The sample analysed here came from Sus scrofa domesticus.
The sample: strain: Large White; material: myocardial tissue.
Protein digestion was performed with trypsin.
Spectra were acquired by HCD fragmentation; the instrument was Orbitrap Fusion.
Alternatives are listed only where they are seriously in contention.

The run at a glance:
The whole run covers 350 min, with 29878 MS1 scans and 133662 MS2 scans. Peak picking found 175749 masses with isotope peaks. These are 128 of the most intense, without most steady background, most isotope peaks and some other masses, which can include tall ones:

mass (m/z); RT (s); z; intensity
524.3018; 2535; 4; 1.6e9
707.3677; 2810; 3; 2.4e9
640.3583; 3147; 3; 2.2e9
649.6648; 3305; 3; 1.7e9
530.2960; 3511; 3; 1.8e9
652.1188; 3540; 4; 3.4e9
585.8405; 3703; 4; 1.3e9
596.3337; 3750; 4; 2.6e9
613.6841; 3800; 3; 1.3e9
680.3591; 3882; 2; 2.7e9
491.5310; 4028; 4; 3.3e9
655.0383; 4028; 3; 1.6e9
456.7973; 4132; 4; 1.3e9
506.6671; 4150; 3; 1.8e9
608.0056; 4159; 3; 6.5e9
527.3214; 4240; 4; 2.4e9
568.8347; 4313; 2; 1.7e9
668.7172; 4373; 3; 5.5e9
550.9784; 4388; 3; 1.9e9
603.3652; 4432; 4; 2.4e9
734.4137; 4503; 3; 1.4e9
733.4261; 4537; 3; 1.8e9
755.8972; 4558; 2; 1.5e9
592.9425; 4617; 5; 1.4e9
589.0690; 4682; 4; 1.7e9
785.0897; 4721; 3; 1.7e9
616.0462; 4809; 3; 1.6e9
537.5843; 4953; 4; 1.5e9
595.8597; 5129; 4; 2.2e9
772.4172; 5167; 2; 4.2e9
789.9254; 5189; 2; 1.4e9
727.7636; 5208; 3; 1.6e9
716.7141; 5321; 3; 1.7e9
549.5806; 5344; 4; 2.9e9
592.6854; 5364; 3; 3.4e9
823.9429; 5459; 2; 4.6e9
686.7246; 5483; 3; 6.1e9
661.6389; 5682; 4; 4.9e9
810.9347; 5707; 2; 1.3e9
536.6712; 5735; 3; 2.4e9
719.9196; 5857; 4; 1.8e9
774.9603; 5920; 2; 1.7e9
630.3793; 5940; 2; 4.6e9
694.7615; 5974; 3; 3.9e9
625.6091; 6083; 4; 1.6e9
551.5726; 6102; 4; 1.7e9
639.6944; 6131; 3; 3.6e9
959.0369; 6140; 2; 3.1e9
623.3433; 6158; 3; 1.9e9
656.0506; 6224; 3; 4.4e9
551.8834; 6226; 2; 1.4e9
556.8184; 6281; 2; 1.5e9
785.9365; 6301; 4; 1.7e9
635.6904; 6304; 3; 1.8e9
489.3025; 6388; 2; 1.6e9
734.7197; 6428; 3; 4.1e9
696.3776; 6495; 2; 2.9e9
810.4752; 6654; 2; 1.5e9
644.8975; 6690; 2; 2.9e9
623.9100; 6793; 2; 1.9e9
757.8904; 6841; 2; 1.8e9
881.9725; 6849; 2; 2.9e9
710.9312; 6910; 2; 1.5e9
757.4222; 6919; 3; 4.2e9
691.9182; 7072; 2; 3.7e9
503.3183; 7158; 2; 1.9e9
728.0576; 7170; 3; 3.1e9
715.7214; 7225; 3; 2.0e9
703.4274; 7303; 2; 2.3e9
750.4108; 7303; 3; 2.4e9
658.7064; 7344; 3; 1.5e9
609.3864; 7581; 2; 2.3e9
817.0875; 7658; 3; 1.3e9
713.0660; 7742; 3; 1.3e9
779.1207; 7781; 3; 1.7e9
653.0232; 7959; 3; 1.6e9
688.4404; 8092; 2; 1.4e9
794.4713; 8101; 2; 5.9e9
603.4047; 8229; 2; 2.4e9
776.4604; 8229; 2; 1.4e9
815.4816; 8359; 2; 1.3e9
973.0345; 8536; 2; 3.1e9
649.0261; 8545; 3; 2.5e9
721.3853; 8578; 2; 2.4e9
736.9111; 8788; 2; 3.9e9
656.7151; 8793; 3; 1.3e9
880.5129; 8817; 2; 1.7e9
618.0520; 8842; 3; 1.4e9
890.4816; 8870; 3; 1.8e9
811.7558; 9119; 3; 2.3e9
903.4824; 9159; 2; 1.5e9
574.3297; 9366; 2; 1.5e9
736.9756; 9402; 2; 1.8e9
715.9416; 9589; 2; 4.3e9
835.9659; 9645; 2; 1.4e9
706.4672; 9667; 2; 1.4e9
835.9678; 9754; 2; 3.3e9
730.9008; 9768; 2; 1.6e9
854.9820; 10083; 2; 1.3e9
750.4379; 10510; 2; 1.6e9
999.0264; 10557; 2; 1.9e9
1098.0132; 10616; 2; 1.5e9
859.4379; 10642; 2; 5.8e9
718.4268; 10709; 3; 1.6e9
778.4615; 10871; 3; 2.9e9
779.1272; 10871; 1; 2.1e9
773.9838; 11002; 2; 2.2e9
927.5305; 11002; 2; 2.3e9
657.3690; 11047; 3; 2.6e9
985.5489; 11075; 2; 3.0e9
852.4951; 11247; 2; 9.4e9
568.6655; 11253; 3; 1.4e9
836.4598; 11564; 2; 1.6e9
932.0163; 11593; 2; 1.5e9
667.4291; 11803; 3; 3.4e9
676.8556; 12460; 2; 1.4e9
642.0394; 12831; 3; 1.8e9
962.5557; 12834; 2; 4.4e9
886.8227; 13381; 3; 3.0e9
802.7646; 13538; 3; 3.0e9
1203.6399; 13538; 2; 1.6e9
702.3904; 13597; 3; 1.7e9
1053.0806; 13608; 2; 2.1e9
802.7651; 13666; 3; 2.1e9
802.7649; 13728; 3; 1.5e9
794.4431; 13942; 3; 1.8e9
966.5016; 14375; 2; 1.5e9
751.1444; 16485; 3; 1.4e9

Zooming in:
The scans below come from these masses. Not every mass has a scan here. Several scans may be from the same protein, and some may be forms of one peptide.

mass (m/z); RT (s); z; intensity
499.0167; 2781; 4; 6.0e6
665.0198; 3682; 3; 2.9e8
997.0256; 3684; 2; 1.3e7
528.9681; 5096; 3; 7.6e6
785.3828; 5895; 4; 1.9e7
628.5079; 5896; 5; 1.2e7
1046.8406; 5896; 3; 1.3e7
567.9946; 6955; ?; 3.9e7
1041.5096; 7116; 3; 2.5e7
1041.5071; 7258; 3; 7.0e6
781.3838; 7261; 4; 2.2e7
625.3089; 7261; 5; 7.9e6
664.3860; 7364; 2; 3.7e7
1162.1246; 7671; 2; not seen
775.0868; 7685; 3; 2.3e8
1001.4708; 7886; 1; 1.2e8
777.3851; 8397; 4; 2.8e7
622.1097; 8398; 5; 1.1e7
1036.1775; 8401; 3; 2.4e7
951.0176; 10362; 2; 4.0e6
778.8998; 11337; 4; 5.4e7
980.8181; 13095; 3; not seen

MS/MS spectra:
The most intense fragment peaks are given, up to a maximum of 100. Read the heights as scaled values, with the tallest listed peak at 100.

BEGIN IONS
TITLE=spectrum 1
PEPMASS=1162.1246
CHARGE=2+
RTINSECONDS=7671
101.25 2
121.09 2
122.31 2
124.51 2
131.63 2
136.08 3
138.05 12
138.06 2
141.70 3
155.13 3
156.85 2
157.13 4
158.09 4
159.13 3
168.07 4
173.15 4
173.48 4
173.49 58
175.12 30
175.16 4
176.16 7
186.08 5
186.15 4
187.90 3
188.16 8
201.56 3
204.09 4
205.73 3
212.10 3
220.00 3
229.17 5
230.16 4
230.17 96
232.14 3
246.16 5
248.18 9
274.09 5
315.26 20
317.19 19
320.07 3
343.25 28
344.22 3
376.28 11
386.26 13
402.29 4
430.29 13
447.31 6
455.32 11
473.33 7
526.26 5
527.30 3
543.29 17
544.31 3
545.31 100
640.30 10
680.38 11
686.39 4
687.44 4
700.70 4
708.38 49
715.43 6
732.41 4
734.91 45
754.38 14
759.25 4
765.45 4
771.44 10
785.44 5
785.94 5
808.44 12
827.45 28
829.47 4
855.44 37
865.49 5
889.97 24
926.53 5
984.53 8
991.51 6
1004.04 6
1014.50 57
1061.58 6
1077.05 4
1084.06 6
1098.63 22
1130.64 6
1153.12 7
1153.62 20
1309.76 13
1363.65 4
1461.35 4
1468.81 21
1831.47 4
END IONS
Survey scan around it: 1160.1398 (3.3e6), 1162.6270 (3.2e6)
Assignments: y1 +R at 175.12 | y2 +A at 246.16 | y3 +A at 317.19 | y5 +PE at 543.29 | y7 +PN at 754.38 | y9 +PY at 1014.50 | y10^2+ +K[TMT6plex] at 686.39 | y11 +P at 1468.81 | y11^2+ at 734.91 | y12^2+ +F at 808.44 | y13^2+ +Y at 889.97 | b1 +[TMT6plex]-L at 343.25 | b2 +S at 430.29 | b3 +D at 545.31 | b4 +Y at 708.38 | b5 +F at 855.44 | b7 +PK[TMT6plex] at 1309.76 | b9^2+ +PY at 785.44 | b13^2+ at 1004.04 | y1-NH3 at 158.09 | y5-NH3 at 526.26 | y6-NH3 at 640.30 | b3-H2O at 527.30 | a1 at 315.26 | a2 at 402.29 | a4 at 680.38 | a5 at 827.45 | precursor-H2O^2+ at 1153.12 | precursor-NH3^2+ at 1153.62 | int PN at 212.10 | int PK[TMT6plex] at 455.32 | int PK[TMT6plex]PY at 715.43 | int YFPK[TMT6plex] at 765.45 | int PK[TMT6plex]PYPN at 926.53 | imm(Y) at 136.08 | tag ion at 230.17 | b9^2+ iso1 at 785.94
Hits:
1. [TMT6plex]-LSDYFPK[TMT6plex]PYPNPEAAR 0.99

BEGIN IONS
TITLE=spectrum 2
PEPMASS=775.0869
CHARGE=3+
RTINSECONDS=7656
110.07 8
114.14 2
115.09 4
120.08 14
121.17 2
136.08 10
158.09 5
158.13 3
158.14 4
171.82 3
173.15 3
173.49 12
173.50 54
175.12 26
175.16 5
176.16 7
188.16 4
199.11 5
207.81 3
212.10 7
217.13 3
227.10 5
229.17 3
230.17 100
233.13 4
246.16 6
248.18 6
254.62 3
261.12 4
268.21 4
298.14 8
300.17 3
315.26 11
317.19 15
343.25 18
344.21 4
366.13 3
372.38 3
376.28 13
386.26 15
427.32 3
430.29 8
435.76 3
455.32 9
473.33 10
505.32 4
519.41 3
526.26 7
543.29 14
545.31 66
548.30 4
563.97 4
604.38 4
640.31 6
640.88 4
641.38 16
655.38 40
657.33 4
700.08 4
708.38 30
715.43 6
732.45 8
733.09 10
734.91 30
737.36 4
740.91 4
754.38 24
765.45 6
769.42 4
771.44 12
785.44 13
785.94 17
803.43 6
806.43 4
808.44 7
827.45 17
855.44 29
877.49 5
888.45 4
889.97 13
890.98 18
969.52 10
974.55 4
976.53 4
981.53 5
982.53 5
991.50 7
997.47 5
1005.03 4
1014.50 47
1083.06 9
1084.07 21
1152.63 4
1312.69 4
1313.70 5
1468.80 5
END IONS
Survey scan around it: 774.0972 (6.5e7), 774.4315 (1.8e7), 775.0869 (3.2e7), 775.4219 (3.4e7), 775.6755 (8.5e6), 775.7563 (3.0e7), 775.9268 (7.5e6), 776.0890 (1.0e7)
Same neutral mass as scan 1, in a different charge state and at about the same time. The peaks in common include that scan's y3, y5, y7, y9, y11, y11^2+, y12^2+ and y13^2+.
Assignments: y1 +R at 175.12 | y2 +A at 246.16 | y3 +A at 317.19 | y5 +PE at 543.29 | y6 +N at 657.33 | y7 +P at 754.38 | y9 +PY at 1014.50 | y11 +PK[TMT6plex] at 1468.80 | y11^2+ at 734.91 | y12^2+ +F at 808.44 | y13^2+ +Y at 889.97 | b1 +[TMT6plex]-L at 343.25 | b2 +S at 430.29 | b3 +D at 545.31 | b4 +Y at 708.38 | b5 +F at 855.44 | b7^2+ +PK[TMT6plex] at 655.38 | b9^2+ +PY at 785.44 | b11^2+ +PN at 890.98 | y1-NH3 at 158.09 | y3-NH3 at 300.17 | y5-NH3 at 526.26 | y6-NH3 at 640.31 | y7-NH3 at 737.36 | y9-NH3 at 997.47 | a1 at 315.26 | a5 at 827.45 | int PE-CO at 199.11 | int PN at 212.10 | int PE at 227.10 | int PY-CO at 233.13 | int PY at 261.12 | int PEA at 298.14 | int SDY at 366.13 | int PK[TMT6plex]-CO at 427.32 | int PK[TMT6plex] at 455.32 | int PK[TMT6plex]PY at 715.43 | int YFPK[TMT6plex] at 765.45 | imm(F) at 120.08 | imm(Y) at 136.08 | tag ion at 230.17 | b9^2+ iso1 at 785.94
Hits:
1. [TMT6plex]-LSDYFPK[TMT6plex]PYPNPEAAR 0.99

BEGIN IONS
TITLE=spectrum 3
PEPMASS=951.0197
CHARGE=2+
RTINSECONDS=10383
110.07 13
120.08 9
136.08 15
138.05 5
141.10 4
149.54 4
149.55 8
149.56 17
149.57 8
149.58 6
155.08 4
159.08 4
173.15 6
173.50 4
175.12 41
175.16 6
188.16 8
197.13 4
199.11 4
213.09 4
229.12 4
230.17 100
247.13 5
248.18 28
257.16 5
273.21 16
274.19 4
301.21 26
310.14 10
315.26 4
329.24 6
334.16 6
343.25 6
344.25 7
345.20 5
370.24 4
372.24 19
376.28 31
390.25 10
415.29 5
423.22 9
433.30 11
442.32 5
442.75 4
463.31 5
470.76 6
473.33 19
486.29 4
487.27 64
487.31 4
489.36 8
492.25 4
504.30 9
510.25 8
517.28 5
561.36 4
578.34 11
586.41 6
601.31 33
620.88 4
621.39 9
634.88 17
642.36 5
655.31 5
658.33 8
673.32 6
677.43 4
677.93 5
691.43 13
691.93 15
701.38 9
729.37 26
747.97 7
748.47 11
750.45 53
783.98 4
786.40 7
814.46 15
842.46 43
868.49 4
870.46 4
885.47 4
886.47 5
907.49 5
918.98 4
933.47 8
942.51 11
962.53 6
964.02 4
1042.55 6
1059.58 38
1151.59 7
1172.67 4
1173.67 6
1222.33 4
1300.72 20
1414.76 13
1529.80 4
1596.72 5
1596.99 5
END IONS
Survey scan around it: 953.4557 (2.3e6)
Assignments: y1 +R at 175.12 | y2 +V at 274.19 | y6 at 750.45 | y8 +PD at 962.53 | y9 +P at 1059.58 | y10 +L at 1172.67 | y12 +GA at 1300.72 | y13 +N at 1414.76 | y14 +N[Deamidated] at 1529.80 | b1 +[TMT6plex]-A at 301.21 | b2 +A at 372.24 | b3 +N[Deamidated] at 487.27 | b4 +N at 601.31 | b5 +G at 658.33 | b6 +A at 729.37 | b7 +L at 842.46 | b10 +PPD at 1151.59 | y2-NH3 at 257.16 | y3-NH3 at 370.24 | y9-NH3 at 1042.55 | y12-NH3^2+ at 642.36 | a1 at 273.21 | a2 at 344.25 | a6 at 701.38 | a7 at 814.46 | precursor-NH3^2+ at 942.51 | int PD at 213.09 | int DL at 229.12 | int PPD at 310.14 | int LPPD at 423.22 | int PPDLS at 510.25 | int PPDLSY at 673.32 | imm(Y) at 136.08 | tag ion at 230.17 | y10 iso1 at 1173.67
Hits:
1. [TMT6plex]-AAN[Deamidated]NGALPPDLSYIVR 0.98

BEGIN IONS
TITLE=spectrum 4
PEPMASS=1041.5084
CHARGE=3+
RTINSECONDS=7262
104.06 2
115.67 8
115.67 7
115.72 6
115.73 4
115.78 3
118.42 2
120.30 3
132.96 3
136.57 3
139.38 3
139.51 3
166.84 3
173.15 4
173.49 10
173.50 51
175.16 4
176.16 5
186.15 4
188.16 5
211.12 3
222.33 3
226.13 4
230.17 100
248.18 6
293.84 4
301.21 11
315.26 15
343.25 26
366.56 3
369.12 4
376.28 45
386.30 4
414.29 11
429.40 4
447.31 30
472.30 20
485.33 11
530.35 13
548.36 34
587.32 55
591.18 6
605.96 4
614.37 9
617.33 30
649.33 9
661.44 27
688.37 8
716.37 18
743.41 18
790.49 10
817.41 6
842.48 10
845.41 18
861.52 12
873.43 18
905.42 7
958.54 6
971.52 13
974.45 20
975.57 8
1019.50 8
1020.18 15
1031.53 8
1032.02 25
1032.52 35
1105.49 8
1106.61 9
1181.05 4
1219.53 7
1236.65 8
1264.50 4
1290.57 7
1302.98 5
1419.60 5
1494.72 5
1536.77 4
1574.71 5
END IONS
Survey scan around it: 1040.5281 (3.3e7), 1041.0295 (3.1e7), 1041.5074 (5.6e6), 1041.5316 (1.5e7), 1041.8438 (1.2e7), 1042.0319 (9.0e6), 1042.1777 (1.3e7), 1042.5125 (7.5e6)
Assignments: y1 +K[TMT6plex] at 376.28 | y3 +PG at 530.35 | y9^2+ at 649.33 | y14^2+ at 905.42 | b1 +[TMT6plex]-A at 301.21 | b2 +L at 414.29 | b3 +A at 485.33 | b4 +E at 614.37 | b5 +E at 743.41 | b6 +V at 842.48 | b7 +E at 971.52 | y9-CH4SO^2+ at 617.33 | y14-CH4SO^2+ at 873.43 | a2 at 386.30 | precursor-CH4SO^3+ at 1020.18 | tag ion at 230.17
Hits:
1. [TMT6plex]-ALAEEVEVQDGPNEDGEMFM[Oxidation]RPGK[TMT6plex] 0.55
2. [TMT6plex]-ALAEEVEVQDGPNEDGEM[Oxidation]FMRPGK[TMT6plex] 0.35
The fragments leave the site open.
Likely co-fragmented peptide: [TMT6plex]-LEDEEEMNAELTAK[TMT6plex] [z=2] - y2 at 447.31 | b2 at 472.30 | y3 at 548.36 | b3 at 587.32 | y4 at 661.44 | b4 at 716.37 | y5 at 790.49 | b5 at 845.41 | y6 at 861.52 | b6 at 974.45 | y7 at 975.57 | b7 at 1105.49 | b8 at 1219.53 | b9 at 1290.57

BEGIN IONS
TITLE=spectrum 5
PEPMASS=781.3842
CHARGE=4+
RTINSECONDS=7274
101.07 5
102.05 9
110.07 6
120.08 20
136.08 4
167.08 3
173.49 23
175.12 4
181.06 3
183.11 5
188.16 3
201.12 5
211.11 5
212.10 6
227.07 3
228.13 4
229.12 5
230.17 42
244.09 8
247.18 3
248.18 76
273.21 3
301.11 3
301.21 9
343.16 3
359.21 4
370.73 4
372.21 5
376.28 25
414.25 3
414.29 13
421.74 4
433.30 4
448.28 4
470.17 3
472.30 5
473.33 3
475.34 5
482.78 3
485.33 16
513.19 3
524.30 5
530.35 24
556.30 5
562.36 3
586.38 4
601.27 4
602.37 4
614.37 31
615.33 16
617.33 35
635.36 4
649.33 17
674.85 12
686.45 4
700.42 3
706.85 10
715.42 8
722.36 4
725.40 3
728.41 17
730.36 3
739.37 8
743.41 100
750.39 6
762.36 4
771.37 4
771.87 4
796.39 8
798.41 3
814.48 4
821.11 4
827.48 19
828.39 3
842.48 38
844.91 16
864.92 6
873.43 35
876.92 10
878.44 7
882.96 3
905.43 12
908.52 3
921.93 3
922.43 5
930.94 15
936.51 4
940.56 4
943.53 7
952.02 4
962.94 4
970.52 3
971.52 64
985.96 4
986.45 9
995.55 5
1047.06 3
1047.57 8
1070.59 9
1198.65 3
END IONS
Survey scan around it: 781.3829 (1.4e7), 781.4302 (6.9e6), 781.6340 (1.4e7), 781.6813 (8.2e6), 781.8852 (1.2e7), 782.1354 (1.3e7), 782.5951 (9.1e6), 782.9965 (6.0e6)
Assignments: y1 +K[TMT6plex] at 376.28 | y2 +G at 433.30 | y3 +P at 530.35 | y4 +R at 686.45 | y6^2+ +FM at 482.78 | y7^2+ +M[Oxidation] at 556.30 | y9^2+ +GE at 649.33 | y10^2+ +D at 706.85 | y11^2+ +E at 771.37 | y12^2+ +N at 828.39 | y13^2+ +P at 876.92 | y14^2+ +G at 905.43 | y15^2+ +D at 962.94 | b1 +[TMT6plex]-A at 301.21 | b2 +L at 414.29 | b3 +A at 485.33 | b4 +E at 614.37 | b5 +E at 743.41 | b6 +V at 842.48 | b7 +E at 971.52 | b8 +V at 1070.59 | b9 +Q at 1198.65 | y7-CH4SO^2+ at 524.30 | y9-CH4SO^2+ at 617.33 | y10-CH4SO^2+ at 674.85 | y11-CH4SO^2+ at 739.37 | y11-H2O^2+ at 762.36 | y12-CH4SO^2+ at 796.39 | y13-CH4SO^2+ at 844.91 | y14-CH4SO^2+ at 873.43 | y15-CH4SO^2+ at 930.94 | b5-H2O at 725.40 | a1 at 273.21 | a4 at 586.38 | a5 at 715.42 | a6 at 814.48 | a7 at 943.53 | int EV-CO at 201.12 | int EV-H2O at 211.11 | int PN at 212.10 | int VQ at 228.13 | int EV at 229.12 | int QD at 244.09 | int QDG at 301.11 | int VQD at 343.16 | int PNEDG at 513.19 | imm(Q) at 101.07 | imm(E) at 102.05 | imm(F) at 120.08 | tag ion at 230.17 | y11^2+ iso1 at 771.87
Hits:
1. [TMT6plex]-ALAEEVEVQDGPNEDGEM[Oxidation]FMRPGK[TMT6plex] 0.75
2. [TMT6plex]-ALAEEVEVQDGPNEDGEMFM[Oxidation]RPGK[TMT6plex] 0.20
The fragments leave the site open.

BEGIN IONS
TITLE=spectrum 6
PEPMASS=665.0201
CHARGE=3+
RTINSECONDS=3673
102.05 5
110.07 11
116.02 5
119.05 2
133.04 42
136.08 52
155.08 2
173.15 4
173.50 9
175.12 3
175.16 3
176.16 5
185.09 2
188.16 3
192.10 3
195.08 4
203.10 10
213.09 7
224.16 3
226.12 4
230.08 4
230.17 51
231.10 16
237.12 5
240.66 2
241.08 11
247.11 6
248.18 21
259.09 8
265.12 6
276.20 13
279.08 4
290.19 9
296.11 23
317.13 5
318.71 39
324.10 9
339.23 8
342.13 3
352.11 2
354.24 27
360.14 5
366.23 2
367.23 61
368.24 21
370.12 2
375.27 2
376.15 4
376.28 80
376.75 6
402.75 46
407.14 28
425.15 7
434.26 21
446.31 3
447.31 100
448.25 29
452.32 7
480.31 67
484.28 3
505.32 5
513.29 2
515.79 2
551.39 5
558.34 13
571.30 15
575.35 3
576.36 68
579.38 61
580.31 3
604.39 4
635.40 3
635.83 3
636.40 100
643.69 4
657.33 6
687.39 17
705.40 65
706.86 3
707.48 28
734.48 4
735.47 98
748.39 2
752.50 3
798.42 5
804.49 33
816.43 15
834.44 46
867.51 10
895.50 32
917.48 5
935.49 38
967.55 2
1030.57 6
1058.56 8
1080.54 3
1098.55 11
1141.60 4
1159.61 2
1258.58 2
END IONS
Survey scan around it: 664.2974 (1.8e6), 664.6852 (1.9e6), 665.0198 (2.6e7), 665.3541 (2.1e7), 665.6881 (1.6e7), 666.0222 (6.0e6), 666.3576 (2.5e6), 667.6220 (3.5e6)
Assignments: y1 +K[TMT6plex] at 376.28 | y2 +A at 447.31 | y2^2+ at 224.16 | y3 +E at 576.36 | y4 +E at 705.40 | y5 +E at 834.44 | y6 +T at 935.49 | y7 +Y at 1098.55 | y8 +C[Carbamidomethyl] at 1258.58 | b1 +[TMT6plex]-H at 367.23 | b2 +L at 480.31 | b2^2+ at 240.66 | b3 +V at 579.38 | b3^2+ at 290.19 | b4 +G at 636.40 | b4^2+ at 318.71 | b5 +V at 735.47 | b5^2+ at 368.24 | b6 +C[Carbamidomethyl] at 895.50 | b6^2+ at 448.25 | b7 +Y at 1058.56 | b8 +T at 1159.61 | b8^2+ at 580.31 | y3-H2O at 558.34 | y4-H2O at 687.39 | y5-H2O at 816.43 | y6-H2O at 917.48 | y7-H2O at 1080.54 | b8-H2O at 1141.60 | b8-H2O^2+ at 571.30 | b9-H2O^2+ at 635.83 | a1 at 339.23 | a2 at 452.32 | a3 at 551.39 | a5 at 707.48 | a6 at 867.51 | a7 at 1030.57 | int TE-CO at 203.10 | int TE-H2O at 213.09 | int TE at 231.10 | int YT-CO at 237.12 | int EE-H2O at 241.08 | int YT-H2O at 247.11 | int EE at 259.09 | int YT at 265.12 | int C[Carbamidomethyl]Y-CO at 296.11 | int GVC[Carbamidomethyl] at 317.13 | int C[Carbamidomethyl]Y at 324.10 | int TEE-H2O at 342.13 | int TEE at 360.14 | int C[Carbamidomethyl]YT-H2O at 407.14 | int C[Carbamidomethyl]YT at 425.15 | imm(E) at 102.05 | imm(H) at 110.07 | imm(C(cam)) at 133.04 | imm(Y) at 136.08 | tag ion at 230.17
Hits:
1. [TMT6plex]-HLVGVC[Carbamidomethyl]YTEEEAK[TMT6plex] 0.99

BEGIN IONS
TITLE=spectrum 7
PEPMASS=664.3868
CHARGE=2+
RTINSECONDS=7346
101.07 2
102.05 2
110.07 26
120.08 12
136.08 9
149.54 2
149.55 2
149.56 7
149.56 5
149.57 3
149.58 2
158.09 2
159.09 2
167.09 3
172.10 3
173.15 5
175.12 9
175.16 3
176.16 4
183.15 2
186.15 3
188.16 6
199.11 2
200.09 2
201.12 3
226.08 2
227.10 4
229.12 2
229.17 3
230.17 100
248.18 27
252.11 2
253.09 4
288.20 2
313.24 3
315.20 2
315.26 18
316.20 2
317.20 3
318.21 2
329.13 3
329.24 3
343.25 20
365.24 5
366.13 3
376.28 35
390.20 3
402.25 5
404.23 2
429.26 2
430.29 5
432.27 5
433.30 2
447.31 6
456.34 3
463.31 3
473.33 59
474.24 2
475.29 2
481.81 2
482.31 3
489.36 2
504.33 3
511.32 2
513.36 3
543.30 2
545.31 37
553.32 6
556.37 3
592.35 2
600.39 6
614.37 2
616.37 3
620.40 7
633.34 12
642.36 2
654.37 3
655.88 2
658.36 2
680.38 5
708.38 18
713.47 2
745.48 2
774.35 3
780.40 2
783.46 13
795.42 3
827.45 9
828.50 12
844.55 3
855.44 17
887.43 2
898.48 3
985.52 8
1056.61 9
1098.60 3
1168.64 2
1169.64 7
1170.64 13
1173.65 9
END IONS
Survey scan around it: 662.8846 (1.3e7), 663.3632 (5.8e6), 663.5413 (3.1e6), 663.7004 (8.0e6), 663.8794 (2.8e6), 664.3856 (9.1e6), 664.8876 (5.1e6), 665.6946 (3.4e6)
Relative to scan 1, this peptide measures about 995.48 Da lighter. The peaks in common include that scan's b1, b2, b3, b4 and b5. Shifted by that mass: scan 1's y11 to 473.33 (y2 here).
Assignments: y1 +K[TMT6plex] at 376.28 | y2 +P at 473.33 | y3 +F at 620.40 | y4 +Y at 783.46 | y5 +D at 898.48 | y6 +S at 985.52 | b1 +[TMT6plex]-L at 343.25 | b2 +S at 430.29 | b3 +D at 545.31 | b4 +Y at 708.38 | b5 +F at 855.44 | a1 at 315.26 | a4 at 680.38 | a5 at 827.45 | precursor-NH3^2+ at 655.88 | int SDY at 366.13 | imm(F) at 120.08 | imm(Y) at 136.08 | tag ion at 230.17
Hits:
1. [TMT6plex]-LSDYFPK[TMT6plex] 0.99

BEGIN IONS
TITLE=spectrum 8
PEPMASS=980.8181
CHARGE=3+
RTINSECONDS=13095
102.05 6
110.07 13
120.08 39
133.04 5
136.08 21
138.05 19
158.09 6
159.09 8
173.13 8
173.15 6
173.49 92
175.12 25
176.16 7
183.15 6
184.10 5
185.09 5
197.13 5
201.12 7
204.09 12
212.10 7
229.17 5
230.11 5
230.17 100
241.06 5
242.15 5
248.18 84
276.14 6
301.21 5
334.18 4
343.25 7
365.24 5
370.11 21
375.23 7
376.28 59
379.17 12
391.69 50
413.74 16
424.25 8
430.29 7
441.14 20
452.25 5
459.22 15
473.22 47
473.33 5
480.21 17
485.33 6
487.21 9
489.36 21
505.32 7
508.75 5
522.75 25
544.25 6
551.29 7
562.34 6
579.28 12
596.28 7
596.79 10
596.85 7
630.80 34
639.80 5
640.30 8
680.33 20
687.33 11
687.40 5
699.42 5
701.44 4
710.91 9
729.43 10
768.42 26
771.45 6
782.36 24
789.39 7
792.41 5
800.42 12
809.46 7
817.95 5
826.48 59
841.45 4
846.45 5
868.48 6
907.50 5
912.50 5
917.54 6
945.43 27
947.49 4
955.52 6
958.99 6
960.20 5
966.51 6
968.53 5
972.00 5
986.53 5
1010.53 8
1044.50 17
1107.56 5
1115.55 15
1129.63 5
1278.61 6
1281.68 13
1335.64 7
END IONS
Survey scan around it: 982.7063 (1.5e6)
Assignments: y1 +R at 175.12 | y3 +SL at 375.23 | y7 at 729.43 | y8 +P at 826.48 | y8^2+ at 413.74 | y9 +E at 955.52 | y10 +C[Carbamidomethyl] at 1115.55 | y12 +GY at 1335.64 | b1 +[TMT6plex]-H[Carbamidomethyl] at 424.25 | b5 at 782.36 | b5^2+ at 391.69 | b6 +Y at 945.43 | b6^2+ at 473.22 | b7 +V at 1044.50 | b7^2+ at 522.75 | b8^2+ +F at 596.28 | b9 +S at 1278.61 | b9^2+ at 639.80 | y1-NH3 at 158.09 | y8-NH3 at 809.46 | b9-H2O^2+ at 630.80 | b10-H2O^2+ at 687.33 | int VFS at 334.18 | int PPTGV at 452.25 | imm(E) at 102.05 | imm(H) at 110.07 | imm(F) at 120.08 | imm(C(cam)) at 133.04 | imm(Y) at 136.08 | tag ion at 230.17 | b9^2+ iso1 at 640.30
Hits:
1. [TMT6plex]-H[Carbamidomethyl]GGEDYVFSLLTGYC[Carbamidomethyl]EPPTGVSLR 0.70

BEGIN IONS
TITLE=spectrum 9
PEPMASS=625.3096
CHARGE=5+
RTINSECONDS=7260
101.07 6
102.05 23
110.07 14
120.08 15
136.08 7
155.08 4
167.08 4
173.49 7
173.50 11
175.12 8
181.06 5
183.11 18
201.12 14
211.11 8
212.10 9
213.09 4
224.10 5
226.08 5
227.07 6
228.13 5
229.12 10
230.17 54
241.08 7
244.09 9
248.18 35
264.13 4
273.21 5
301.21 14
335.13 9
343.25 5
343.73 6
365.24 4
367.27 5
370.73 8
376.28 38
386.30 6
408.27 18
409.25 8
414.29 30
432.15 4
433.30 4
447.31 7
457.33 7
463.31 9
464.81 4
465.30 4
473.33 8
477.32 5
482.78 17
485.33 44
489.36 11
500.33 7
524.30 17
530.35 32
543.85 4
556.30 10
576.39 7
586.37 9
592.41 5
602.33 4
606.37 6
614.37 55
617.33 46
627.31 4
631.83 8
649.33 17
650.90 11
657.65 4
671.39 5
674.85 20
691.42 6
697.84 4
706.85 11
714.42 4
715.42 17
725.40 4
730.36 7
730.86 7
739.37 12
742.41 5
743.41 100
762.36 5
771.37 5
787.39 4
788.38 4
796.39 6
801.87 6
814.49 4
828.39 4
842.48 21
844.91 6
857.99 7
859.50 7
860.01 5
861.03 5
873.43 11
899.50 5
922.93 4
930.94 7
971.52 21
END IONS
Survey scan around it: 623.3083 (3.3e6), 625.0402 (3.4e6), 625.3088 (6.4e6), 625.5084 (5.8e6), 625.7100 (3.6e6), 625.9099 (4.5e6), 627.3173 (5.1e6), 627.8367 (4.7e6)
Assignments: y1 +K[TMT6plex] at 376.28 | y2 +G at 433.30 | y3 +P at 530.35 | y4^2+ +R at 343.73 | y5^2+ +M at 409.25 | y6^2+ +F at 482.78 | y7^2+ +M[Oxidation] at 556.30 | y9^2+ +GE at 649.33 | y10^2+ +D at 706.85 | y11^2+ +E at 771.37 | y12^2+ +N at 828.39 | b1 +[TMT6plex]-A at 301.21 | b2 +L at 414.29 | b3 +A at 485.33 | b4 +E at 614.37 | b5 +E at 743.41 | b6 +V at 842.48 | b7 +E at 971.52 | y7-CH4SO^2+ at 524.30 | y9-CH4SO^2+ at 617.33 | y10-CH4SO^2+ at 674.85 | y10-H2O^2+ at 697.84 | y11-CH4SO^2+ at 739.37 | y11-H2O^2+ at 762.36 | y12-CH4SO^2+ at 796.39 | b5-H2O at 725.40 | a1 at 273.21 | a2 at 386.30 | a3 at 457.33 | a4 at 586.37 | a5 at 715.42 | a6 at 814.49 | int GP at 155.08 | int EV-CO at 201.12 | int EV-H2O at 211.11 | int PN at 212.10 | int VQ at 228.13 | int EV at 229.12 | int QD at 244.09 | imm(Q) at 101.07 | imm(E) at 102.05 | imm(F) at 120.08 | tag ion at 230.17
Hits:
1. [TMT6plex]-ALAEEVEVQDGPNEDGEM[Oxidation]FMRPGK[TMT6plex] 0.95
2. [TMT6plex]-ALAEEVEVQDGPNEDGEMFM[Oxidation]RPGK[TMT6plex] 0.05
The fragments leave the site open.

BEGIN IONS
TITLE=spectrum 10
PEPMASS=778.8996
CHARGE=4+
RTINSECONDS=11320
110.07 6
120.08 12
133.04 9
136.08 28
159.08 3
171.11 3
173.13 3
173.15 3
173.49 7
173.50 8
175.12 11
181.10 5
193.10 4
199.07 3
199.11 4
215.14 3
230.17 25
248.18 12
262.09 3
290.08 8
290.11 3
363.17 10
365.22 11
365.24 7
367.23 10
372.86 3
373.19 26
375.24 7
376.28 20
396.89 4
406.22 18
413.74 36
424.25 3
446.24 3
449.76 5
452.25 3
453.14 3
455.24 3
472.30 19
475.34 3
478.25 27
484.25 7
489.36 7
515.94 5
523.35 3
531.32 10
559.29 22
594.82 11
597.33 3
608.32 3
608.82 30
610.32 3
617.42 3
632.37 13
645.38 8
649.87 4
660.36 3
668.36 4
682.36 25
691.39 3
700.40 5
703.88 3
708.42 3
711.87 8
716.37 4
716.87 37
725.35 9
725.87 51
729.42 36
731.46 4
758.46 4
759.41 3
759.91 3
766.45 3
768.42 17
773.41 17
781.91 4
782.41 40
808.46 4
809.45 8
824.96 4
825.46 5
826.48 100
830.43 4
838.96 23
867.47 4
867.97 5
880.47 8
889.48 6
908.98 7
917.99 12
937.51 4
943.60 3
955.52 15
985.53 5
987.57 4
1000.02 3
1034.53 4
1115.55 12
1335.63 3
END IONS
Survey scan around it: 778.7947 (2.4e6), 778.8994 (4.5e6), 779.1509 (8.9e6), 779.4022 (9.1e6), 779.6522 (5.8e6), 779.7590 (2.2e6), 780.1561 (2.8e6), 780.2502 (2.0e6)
Assignments: y1 +R at 175.12 | y3 +SL at 375.24 | y5 +GV at 531.32 | y6 +T at 632.37 | y7 +P at 729.42 | y7^2+ at 365.22 | y8 +P at 826.48 | y8^2+ at 413.74 | y9 +E at 955.52 | y12 +GYC[Carbamidomethyl] at 1335.63 | b8 at 1115.55 | y8-H2O at 808.46 | y8-NH3 at 809.45 | y9-H2O at 937.51 | b5-NH3 at 691.39 | int PPTGV at 452.25 | int YC[Carbamidomethyl]E at 453.14 | imm(H) at 110.07 | imm(F) at 120.08 | imm(C(cam)) at 133.04 | imm(Y) at 136.08 | tag ion at 230.17
Hits:
1. [TMT6plex]-ARHGGEDYVFSLLTGYC[Carbamidomethyl]EPPTGVSLR at M+2 0.90

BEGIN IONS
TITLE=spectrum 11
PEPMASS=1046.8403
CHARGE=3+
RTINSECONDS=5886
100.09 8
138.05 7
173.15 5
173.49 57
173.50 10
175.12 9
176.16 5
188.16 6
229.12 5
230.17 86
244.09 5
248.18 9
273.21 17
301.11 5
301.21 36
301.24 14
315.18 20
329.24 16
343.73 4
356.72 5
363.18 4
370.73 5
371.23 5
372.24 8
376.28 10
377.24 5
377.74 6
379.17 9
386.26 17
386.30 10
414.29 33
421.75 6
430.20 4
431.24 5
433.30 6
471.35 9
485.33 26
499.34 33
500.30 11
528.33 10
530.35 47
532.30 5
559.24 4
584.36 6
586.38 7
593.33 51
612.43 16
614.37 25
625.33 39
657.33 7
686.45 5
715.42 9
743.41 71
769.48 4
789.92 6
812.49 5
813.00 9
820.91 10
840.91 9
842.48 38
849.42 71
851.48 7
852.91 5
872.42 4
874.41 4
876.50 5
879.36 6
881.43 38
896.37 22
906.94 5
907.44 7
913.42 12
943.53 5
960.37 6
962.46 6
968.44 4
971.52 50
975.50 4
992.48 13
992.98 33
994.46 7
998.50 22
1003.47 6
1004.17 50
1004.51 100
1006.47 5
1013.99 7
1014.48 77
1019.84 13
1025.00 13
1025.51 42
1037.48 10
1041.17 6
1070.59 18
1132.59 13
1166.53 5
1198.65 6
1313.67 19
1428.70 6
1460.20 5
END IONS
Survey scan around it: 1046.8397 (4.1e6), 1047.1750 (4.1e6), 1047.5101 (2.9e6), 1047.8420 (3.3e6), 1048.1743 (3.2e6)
Compared with scan 9, this peptide measures about 15.99 Da heavier. The peaks in common include that scan's b4, b5, b6, b7, y1, y2, y3 and y4^2+. Shifted by that mass, divided by the ion's charge: that scan's y9^2+ to 657.33.
Assignments: y1 +K[TMT6plex] at 376.28 | y2 +G at 433.30 | y3 +P at 530.35 | y4 +R at 686.45 | y4^2+ at 343.73 | y9^2+ at 657.33 | y14^2+ at 913.42 | b1 +[TMT6plex]-A at 301.21 | b2 +L at 414.29 | b3 +A at 485.33 | b4 +E at 614.37 | b5 +E at 743.41 | b6 +V at 842.48 | b7 +E at 971.52 | b8 +V at 1070.59 | b9 +Q at 1198.65 | b10 +D at 1313.67 | y5-CH4SO at 769.48 | y9-CH4SO^2+ at 625.33 | y14-CH4SO^2+ at 881.43 | a1 at 273.21 | a2 at 386.30 | a4 at 586.38 | a5 at 715.42 | a7 at 943.53 | precursor-CH4SO^3+ at 1025.51 | precursor-NH3^3+ at 1041.17 | int QDG at 301.11 | tag ion at 230.17
Hits:
1. [TMT6plex]-ALAEEVEVQDGPNEDGEM[Oxidation]FM[Oxidation]RPGK[TMT6plex] 0.99

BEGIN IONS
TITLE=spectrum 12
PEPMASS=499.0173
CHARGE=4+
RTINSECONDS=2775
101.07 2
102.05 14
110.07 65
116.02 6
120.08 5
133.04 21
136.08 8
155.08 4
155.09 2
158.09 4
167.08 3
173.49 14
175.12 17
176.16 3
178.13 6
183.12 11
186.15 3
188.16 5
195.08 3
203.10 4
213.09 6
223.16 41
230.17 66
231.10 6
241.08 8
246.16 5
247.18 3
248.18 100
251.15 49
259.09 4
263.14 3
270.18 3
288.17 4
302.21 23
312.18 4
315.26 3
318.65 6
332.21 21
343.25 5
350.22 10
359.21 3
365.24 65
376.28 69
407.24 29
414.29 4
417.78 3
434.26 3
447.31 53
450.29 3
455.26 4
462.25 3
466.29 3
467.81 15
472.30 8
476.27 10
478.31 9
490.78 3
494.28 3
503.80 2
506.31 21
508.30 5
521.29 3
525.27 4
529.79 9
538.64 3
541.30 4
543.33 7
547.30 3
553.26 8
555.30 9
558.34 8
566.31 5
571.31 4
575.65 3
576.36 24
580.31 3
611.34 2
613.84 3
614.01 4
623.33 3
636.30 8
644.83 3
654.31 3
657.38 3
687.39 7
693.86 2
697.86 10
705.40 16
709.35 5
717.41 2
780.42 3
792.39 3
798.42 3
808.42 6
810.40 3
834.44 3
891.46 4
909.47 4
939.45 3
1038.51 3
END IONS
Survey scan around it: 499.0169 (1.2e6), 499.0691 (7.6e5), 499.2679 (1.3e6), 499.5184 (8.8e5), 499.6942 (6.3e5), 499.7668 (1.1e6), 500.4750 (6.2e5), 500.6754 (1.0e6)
The same neutral mass as scan 6, at another charge, but 15 min earlier. The peaks in common include that scan's b8^2+, y1, y2, y3, y4 and y5.
Assignments: y1 +K[TMT6plex] at 376.28 | y2 +A at 447.31 | y3 +E at 576.36 | y4 +E at 705.40 | y5 +E at 834.44 | b7^2+ at 529.79 | b8^2+ +T at 580.31 | b9^2+ +E at 644.83 | b10^2+ +E at 709.35 | y3-H2O at 558.34 | y4-H2O at 687.39 | b8-H2O^2+ at 571.31 | int LVG at 270.18 | imm(E) at 102.05 | imm(H) at 110.07 | imm(C(cam)) at 133.04 | imm(Y) at 136.08 | tag ion at 230.17
Hits:
1. [TMT6plex]-HLVGVC[Carbamidomethyl]YTEEEAK[TMT6plex] 0.99

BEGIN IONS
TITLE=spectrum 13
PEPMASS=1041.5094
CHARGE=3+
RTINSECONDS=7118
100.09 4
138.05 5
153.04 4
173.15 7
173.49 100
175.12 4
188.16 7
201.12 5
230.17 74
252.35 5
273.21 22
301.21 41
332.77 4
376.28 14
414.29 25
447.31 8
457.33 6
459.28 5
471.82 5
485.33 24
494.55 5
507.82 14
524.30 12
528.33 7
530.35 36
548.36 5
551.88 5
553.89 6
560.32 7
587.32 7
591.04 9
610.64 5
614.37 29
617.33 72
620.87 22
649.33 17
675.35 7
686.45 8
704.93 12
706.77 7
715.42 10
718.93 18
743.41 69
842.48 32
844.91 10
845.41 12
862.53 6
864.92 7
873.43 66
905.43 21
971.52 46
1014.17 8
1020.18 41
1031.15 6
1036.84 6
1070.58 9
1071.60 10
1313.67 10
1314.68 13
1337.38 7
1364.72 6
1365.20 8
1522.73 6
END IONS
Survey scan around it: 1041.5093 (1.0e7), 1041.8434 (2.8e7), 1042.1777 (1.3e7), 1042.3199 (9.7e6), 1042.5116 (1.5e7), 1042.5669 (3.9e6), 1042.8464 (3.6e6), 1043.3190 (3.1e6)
Assignments: y1 +K[TMT6plex] at 376.28 | y3 +PG at 530.35 | y4 +R at 686.45 | y9^2+ at 649.33 | y14^2+ at 905.43 | b1 +[TMT6plex]-A at 301.21 | b2 +L at 414.29 | b3 +A at 485.33 | b4 +E at 614.37 | b5 +E at 743.41 | b6 +V at 842.48 | b7 +E at 971.52 | b8 +V at 1070.58 | b10 +QD at 1313.67 | y9-CH4SO^2+ at 617.33 | y14-CH4SO^2+ at 873.43 | a1 at 273.21 | a3 at 457.33 | a5 at 715.42 | precursor-CH4SO^3+ at 1020.18 | tag ion at 230.17 | b10 iso1 at 1314.68
Hits:
1. [TMT6plex]-ALAEEVEVQDGPNEDGEM[Oxidation]FMRPGK[TMT6plex] 0.50
2. [TMT6plex]-ALAEEVEVQDGPNEDGEMFM[Oxidation]RPGK[TMT6plex] 0.50
The fragments leave the site open.

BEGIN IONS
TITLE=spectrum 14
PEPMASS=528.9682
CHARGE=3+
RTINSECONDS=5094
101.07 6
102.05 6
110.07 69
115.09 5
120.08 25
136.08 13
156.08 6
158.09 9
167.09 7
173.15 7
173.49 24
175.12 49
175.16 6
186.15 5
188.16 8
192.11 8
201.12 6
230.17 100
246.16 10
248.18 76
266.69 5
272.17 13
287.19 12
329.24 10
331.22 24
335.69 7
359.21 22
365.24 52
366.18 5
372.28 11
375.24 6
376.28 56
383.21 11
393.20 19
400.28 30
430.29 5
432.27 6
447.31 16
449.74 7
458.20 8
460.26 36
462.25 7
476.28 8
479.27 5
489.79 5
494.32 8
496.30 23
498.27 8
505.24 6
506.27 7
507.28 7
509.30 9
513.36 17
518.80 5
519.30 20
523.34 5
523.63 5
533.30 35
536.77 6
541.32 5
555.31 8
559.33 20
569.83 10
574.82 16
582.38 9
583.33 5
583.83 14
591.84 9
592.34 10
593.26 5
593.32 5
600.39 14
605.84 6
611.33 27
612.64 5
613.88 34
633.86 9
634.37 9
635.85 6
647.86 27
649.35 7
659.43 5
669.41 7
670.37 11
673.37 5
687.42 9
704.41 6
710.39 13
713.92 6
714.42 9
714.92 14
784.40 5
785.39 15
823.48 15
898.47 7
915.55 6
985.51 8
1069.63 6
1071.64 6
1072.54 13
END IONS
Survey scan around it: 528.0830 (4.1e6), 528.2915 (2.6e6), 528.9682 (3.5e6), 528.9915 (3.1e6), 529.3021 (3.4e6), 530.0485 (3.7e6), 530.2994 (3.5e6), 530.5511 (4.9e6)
Assignments: y1 +R at 175.12 | y3 +SI at 375.24 | y4 +T at 476.28 | y5 +H[Carbamidomethyl] at 670.37 | y5^2+ at 335.69 | y6 +D at 785.39 | y6^2+ at 393.20 | y7 +L at 898.47 | y7^2+ at 449.74 | y8 +S at 985.51 | y9 +S at 1072.54 | y9^2+ at 536.77 | y10^2+ +L at 593.32 | b1 +[TMT6plex]-G at 287.19 | b2 +L at 400.28 | b3 +L at 513.36 | b4 +S at 600.39 | b5 +S at 687.42 | b8^2+ +LDH[Carbamidomethyl] at 555.31 | b9^2+ +T at 605.84 | b10^2+ +S at 649.35 | y1-NH3 at 158.09 | b4-H2O at 582.38 | b5-H2O at 669.41 | a2 at 372.28 | a5 at 659.43 | imm(H) at 110.07 | tag ion at 230.17
Hits:
1. [TMT6plex]-GLLSSLDH[Carbamidomethyl]TSIR 0.85

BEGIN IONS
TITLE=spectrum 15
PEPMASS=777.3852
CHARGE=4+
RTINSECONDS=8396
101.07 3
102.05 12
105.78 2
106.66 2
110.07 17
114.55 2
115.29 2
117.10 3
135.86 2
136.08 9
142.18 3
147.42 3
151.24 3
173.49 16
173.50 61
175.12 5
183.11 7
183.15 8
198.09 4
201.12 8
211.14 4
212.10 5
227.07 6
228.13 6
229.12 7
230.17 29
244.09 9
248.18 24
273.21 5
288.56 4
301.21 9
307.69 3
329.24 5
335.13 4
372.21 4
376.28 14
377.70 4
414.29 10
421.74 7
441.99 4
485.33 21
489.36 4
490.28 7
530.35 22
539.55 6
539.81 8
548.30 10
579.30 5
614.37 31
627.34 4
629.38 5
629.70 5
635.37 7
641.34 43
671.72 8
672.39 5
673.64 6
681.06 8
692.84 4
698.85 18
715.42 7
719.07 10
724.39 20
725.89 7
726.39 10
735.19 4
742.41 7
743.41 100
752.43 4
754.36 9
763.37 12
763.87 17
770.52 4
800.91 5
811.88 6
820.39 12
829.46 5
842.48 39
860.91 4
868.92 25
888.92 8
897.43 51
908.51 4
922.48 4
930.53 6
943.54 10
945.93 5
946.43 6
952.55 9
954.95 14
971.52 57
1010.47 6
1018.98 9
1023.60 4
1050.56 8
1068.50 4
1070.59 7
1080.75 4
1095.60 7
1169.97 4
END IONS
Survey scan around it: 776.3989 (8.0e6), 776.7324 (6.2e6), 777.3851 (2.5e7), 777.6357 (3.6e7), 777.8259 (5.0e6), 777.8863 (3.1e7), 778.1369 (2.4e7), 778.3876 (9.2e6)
Against scan 9, this peptide measures about 16.00 Da lighter. The peaks in common include scan 9's b2, b3, b4, b5, b6, b7, y1 and y3. Shifted by that mass, divided by the ion's charge: that scan's y7^2+ to 548.30, y9^2+ to 641.34, y10^2+ to 698.85, y11^2+ to 763.37, y12^2+ to 820.39.
Assignments: y1 +K[TMT6plex] at 376.28 | y3 +PG at 530.35 | y7 at 1095.60 | y7^2+ at 548.30 | y9^2+ +GE at 641.34 | y10^2+ +D at 698.85 | y11^2+ +E at 763.37 | y12^2+ +N at 820.39 | y13^2+ +P at 868.92 | y14^2+ +G at 897.43 | y15^2+ +D at 954.95 | y16^2+ +Q at 1018.98 | y17^2+ +V at 1068.50 | b1 +[TMT6plex]-A at 301.21 | b2 +L at 414.29 | b3 +A at 485.33 | b4 +E at 614.37 | b5 +E at 743.41 | b6 +V at 842.48 | b7 +E at 971.52 | b8 +V at 1070.59 | y11-H2O^2+ at 754.36 | y12-NH3^2+ at 811.88 | y14-NH3^2+ at 888.92 | y15-H2O^2+ at 945.93 | y15-NH3^2+ at 946.43 | y16-NH3^2+ at 1010.47 | a1 at 273.21 | a5 at 715.42 | a7 at 943.54 | int EV-CO at 201.12 | int PN at 212.10 | int VQ at 228.13 | int EV at 229.12 | int QD at 244.09 | imm(Q) at 101.07 | imm(E) at 102.05 | tag ion at 230.17 | y11^2+ iso1 at 763.87
Hits:
1. [TMT6plex]-ALAEEVEVQDGPNEDGEMFMRPGK[TMT6plex] 0.99

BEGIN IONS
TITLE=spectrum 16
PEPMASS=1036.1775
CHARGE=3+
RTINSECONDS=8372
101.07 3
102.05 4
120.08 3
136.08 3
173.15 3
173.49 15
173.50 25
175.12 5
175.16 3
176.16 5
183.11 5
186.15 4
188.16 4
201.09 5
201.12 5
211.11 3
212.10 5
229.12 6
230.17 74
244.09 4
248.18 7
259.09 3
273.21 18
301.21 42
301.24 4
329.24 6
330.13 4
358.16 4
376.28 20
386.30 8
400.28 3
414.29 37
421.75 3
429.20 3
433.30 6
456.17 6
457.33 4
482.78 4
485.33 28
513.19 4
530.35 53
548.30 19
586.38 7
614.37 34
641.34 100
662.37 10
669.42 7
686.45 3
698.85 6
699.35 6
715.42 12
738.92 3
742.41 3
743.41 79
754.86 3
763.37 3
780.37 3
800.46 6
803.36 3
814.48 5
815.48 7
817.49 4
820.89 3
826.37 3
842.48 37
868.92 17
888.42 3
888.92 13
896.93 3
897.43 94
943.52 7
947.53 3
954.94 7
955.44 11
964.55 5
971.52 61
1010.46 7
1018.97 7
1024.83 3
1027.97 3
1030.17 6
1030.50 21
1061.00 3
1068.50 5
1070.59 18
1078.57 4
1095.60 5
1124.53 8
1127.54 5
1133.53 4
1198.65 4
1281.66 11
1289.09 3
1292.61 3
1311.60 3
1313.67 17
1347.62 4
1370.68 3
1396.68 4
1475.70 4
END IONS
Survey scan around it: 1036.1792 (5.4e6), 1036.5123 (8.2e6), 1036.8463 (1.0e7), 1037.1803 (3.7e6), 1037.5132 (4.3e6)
The same neutral mass as scan 15, at another charge and at about the same time. The peaks in common include that scan's y9^2+, y10^2+, y11^2+, y13^2+, y14^2+, y15^2+, y16^2+ and y17^2+.
Assignments: y1 +K[TMT6plex] at 376.28 | y2 +G at 433.30 | y3 +P at 530.35 | y4 +R at 686.45 | y5 +M at 817.49 | y6 +F at 964.55 | y6^2+ at 482.78 | y7 +M at 1095.60 | y7^2+ at 548.30 | y9 +GE at 1281.66 | y9^2+ at 641.34 | y10 +D at 1396.68 | y10^2+ at 698.85 | y11^2+ +E at 763.37 | y13^2+ +PN at 868.92 | y14^2+ +G at 897.43 | y15^2+ +D at 954.94 | y16^2+ +Q at 1018.97 | y17^2+ +V at 1068.50 | y21^2+ at 1311.60 | b1 +[TMT6plex]-A at 301.21 | b2 +L at 414.29 | b3 +A at 485.33 | b4 +E at 614.37 | b5 +E at 743.41 | b6 +V at 842.48 | b7 +E at 971.52 | b8 +V at 1070.59 | b9 +Q at 1198.65 | b10 +D at 1313.67 | b11 +G at 1370.68 | b21^2+ at 1289.09 | y4-NH3 at 669.42 | y5-NH3 at 800.46 | y6-NH3 at 947.53 | y7-NH3 at 1078.57 | y11-NH3^2+ at 754.86 | y14-H2O^2+ at 888.42 | y14-NH3^2+ at 888.92 | y16-NH3^2+ at 1010.46 | a1 at 273.21 | a2 at 386.30 | a3 at 457.33 | a4 at 586.38 | a5 at 715.42 | a6 at 814.48 | a7 at 943.52 | precursor-H2O^3+ at 1030.17 | precursor-NH3^3+ at 1030.50 | int AE at 201.09 | int EV-CO at 201.12 | int EV-H2O at 211.11 | int PN at 212.10 | int EV at 229.12 | int QD at 244.09 | int EE at 259.09 | int AEE at 330.13 | int EEV at 358.16 | int AEEV at 429.20 | int PNED at 456.17 | int PNEDG at 513.19 | imm(Q) at 101.07 | imm(E) at 102.05 | imm(F) at 120.08 | tag ion at 230.17 | y10^2+ iso1 at 699.35 | y15^2+ iso1 at 955.44
Hits:
1. [TMT6plex]-ALAEEVEVQDGPNEDGEMFMRPGK[TMT6plex] 0.99

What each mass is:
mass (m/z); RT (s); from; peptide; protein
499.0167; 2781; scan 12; [TMT6plex]-HLVGVC[Carbamidomethyl]YTEEEAK[TMT6plex]; CYC1
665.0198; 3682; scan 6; [TMT6plex]-HLVGVC[Carbamidomethyl]YTEEEAK[TMT6plex]; CYC1
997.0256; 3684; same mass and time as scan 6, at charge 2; [TMT6plex]-HLVGVC[Carbamidomethyl]YTEEEAK[TMT6plex]; CYC1
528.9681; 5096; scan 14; [TMT6plex]-GLLSSLDH[Carbamidomethyl]TSIR; CYC1
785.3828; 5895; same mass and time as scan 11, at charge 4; [TMT6plex]-ALAEEVEVQDGPNEDGEM[Oxidation]FM[Oxidation]RPGK[TMT6plex]; CYC1
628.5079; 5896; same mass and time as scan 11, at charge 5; [TMT6plex]-ALAEEVEVQDGPNEDGEM[Oxidation]FM[Oxidation]RPGK[TMT6plex]; CYC1
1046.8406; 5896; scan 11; [TMT6plex]-ALAEEVEVQDGPNEDGEM[Oxidation]FM[Oxidation]RPGK[TMT6plex]; CYC1
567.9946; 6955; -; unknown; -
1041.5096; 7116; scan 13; [TMT6plex]-ALAEEVEVQDGPNEDGEM[Oxidation]FMRPGK[TMT6plex] (site uncertain); CYC1
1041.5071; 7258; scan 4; [TMT6plex]-ALAEEVEVQDGPNEDGEMFM[Oxidation]RPGK[TMT6plex] (site uncertain); CYC1
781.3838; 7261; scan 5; [TMT6plex]-ALAEEVEVQDGPNEDGEM[Oxidation]FMRPGK[TMT6plex] (site uncertain); CYC1
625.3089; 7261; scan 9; [TMT6plex]-ALAEEVEVQDGPNEDGEM[Oxidation]FMRPGK[TMT6plex] (site uncertain); CYC1
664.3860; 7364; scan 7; [TMT6plex]-LSDYFPK[TMT6plex]; CYC1
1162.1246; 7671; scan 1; [TMT6plex]-LSDYFPK[TMT6plex]PYPNPEAAR; CYC1
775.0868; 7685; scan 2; [TMT6plex]-LSDYFPK[TMT6plex]PYPNPEAAR; CYC1
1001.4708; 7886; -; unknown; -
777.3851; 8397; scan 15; [TMT6plex]-ALAEEVEVQDGPNEDGEMFMRPGK[TMT6plex]; CYC1
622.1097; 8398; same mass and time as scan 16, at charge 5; [TMT6plex]-ALAEEVEVQDGPNEDGEMFMRPGK[TMT6plex]; CYC1
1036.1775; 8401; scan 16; [TMT6plex]-ALAEEVEVQDGPNEDGEMFMRPGK[TMT6plex]; CYC1
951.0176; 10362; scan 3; [TMT6plex]-AAN[Deamidated]NGALPPDLSYIVR; CYC1
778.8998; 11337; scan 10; [TMT6plex]-ARHGGEDYVFSLLTGYC[Carbamidomethyl]EPPTGVSLR at M+2; CYC1
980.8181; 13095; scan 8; [TMT6plex]-H[Carbamidomethyl]GGEDYVFSLLTGYC[Carbamidomethyl]EPPTGVSLR (uncertain); CYC1, if the peptide is right

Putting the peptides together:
- Scans 1, 2, 3, 4, 5, 6, 7, 9, 10, 11, 12, 13, 14, 15 and 16: 7 peptides of Cytochrome c1, heme protein, mitochondrial (CYC1, A0A287AZF9). These scans cover residues 101-112 and 135-229 of its 326 residues. Scan 8 may belong here too.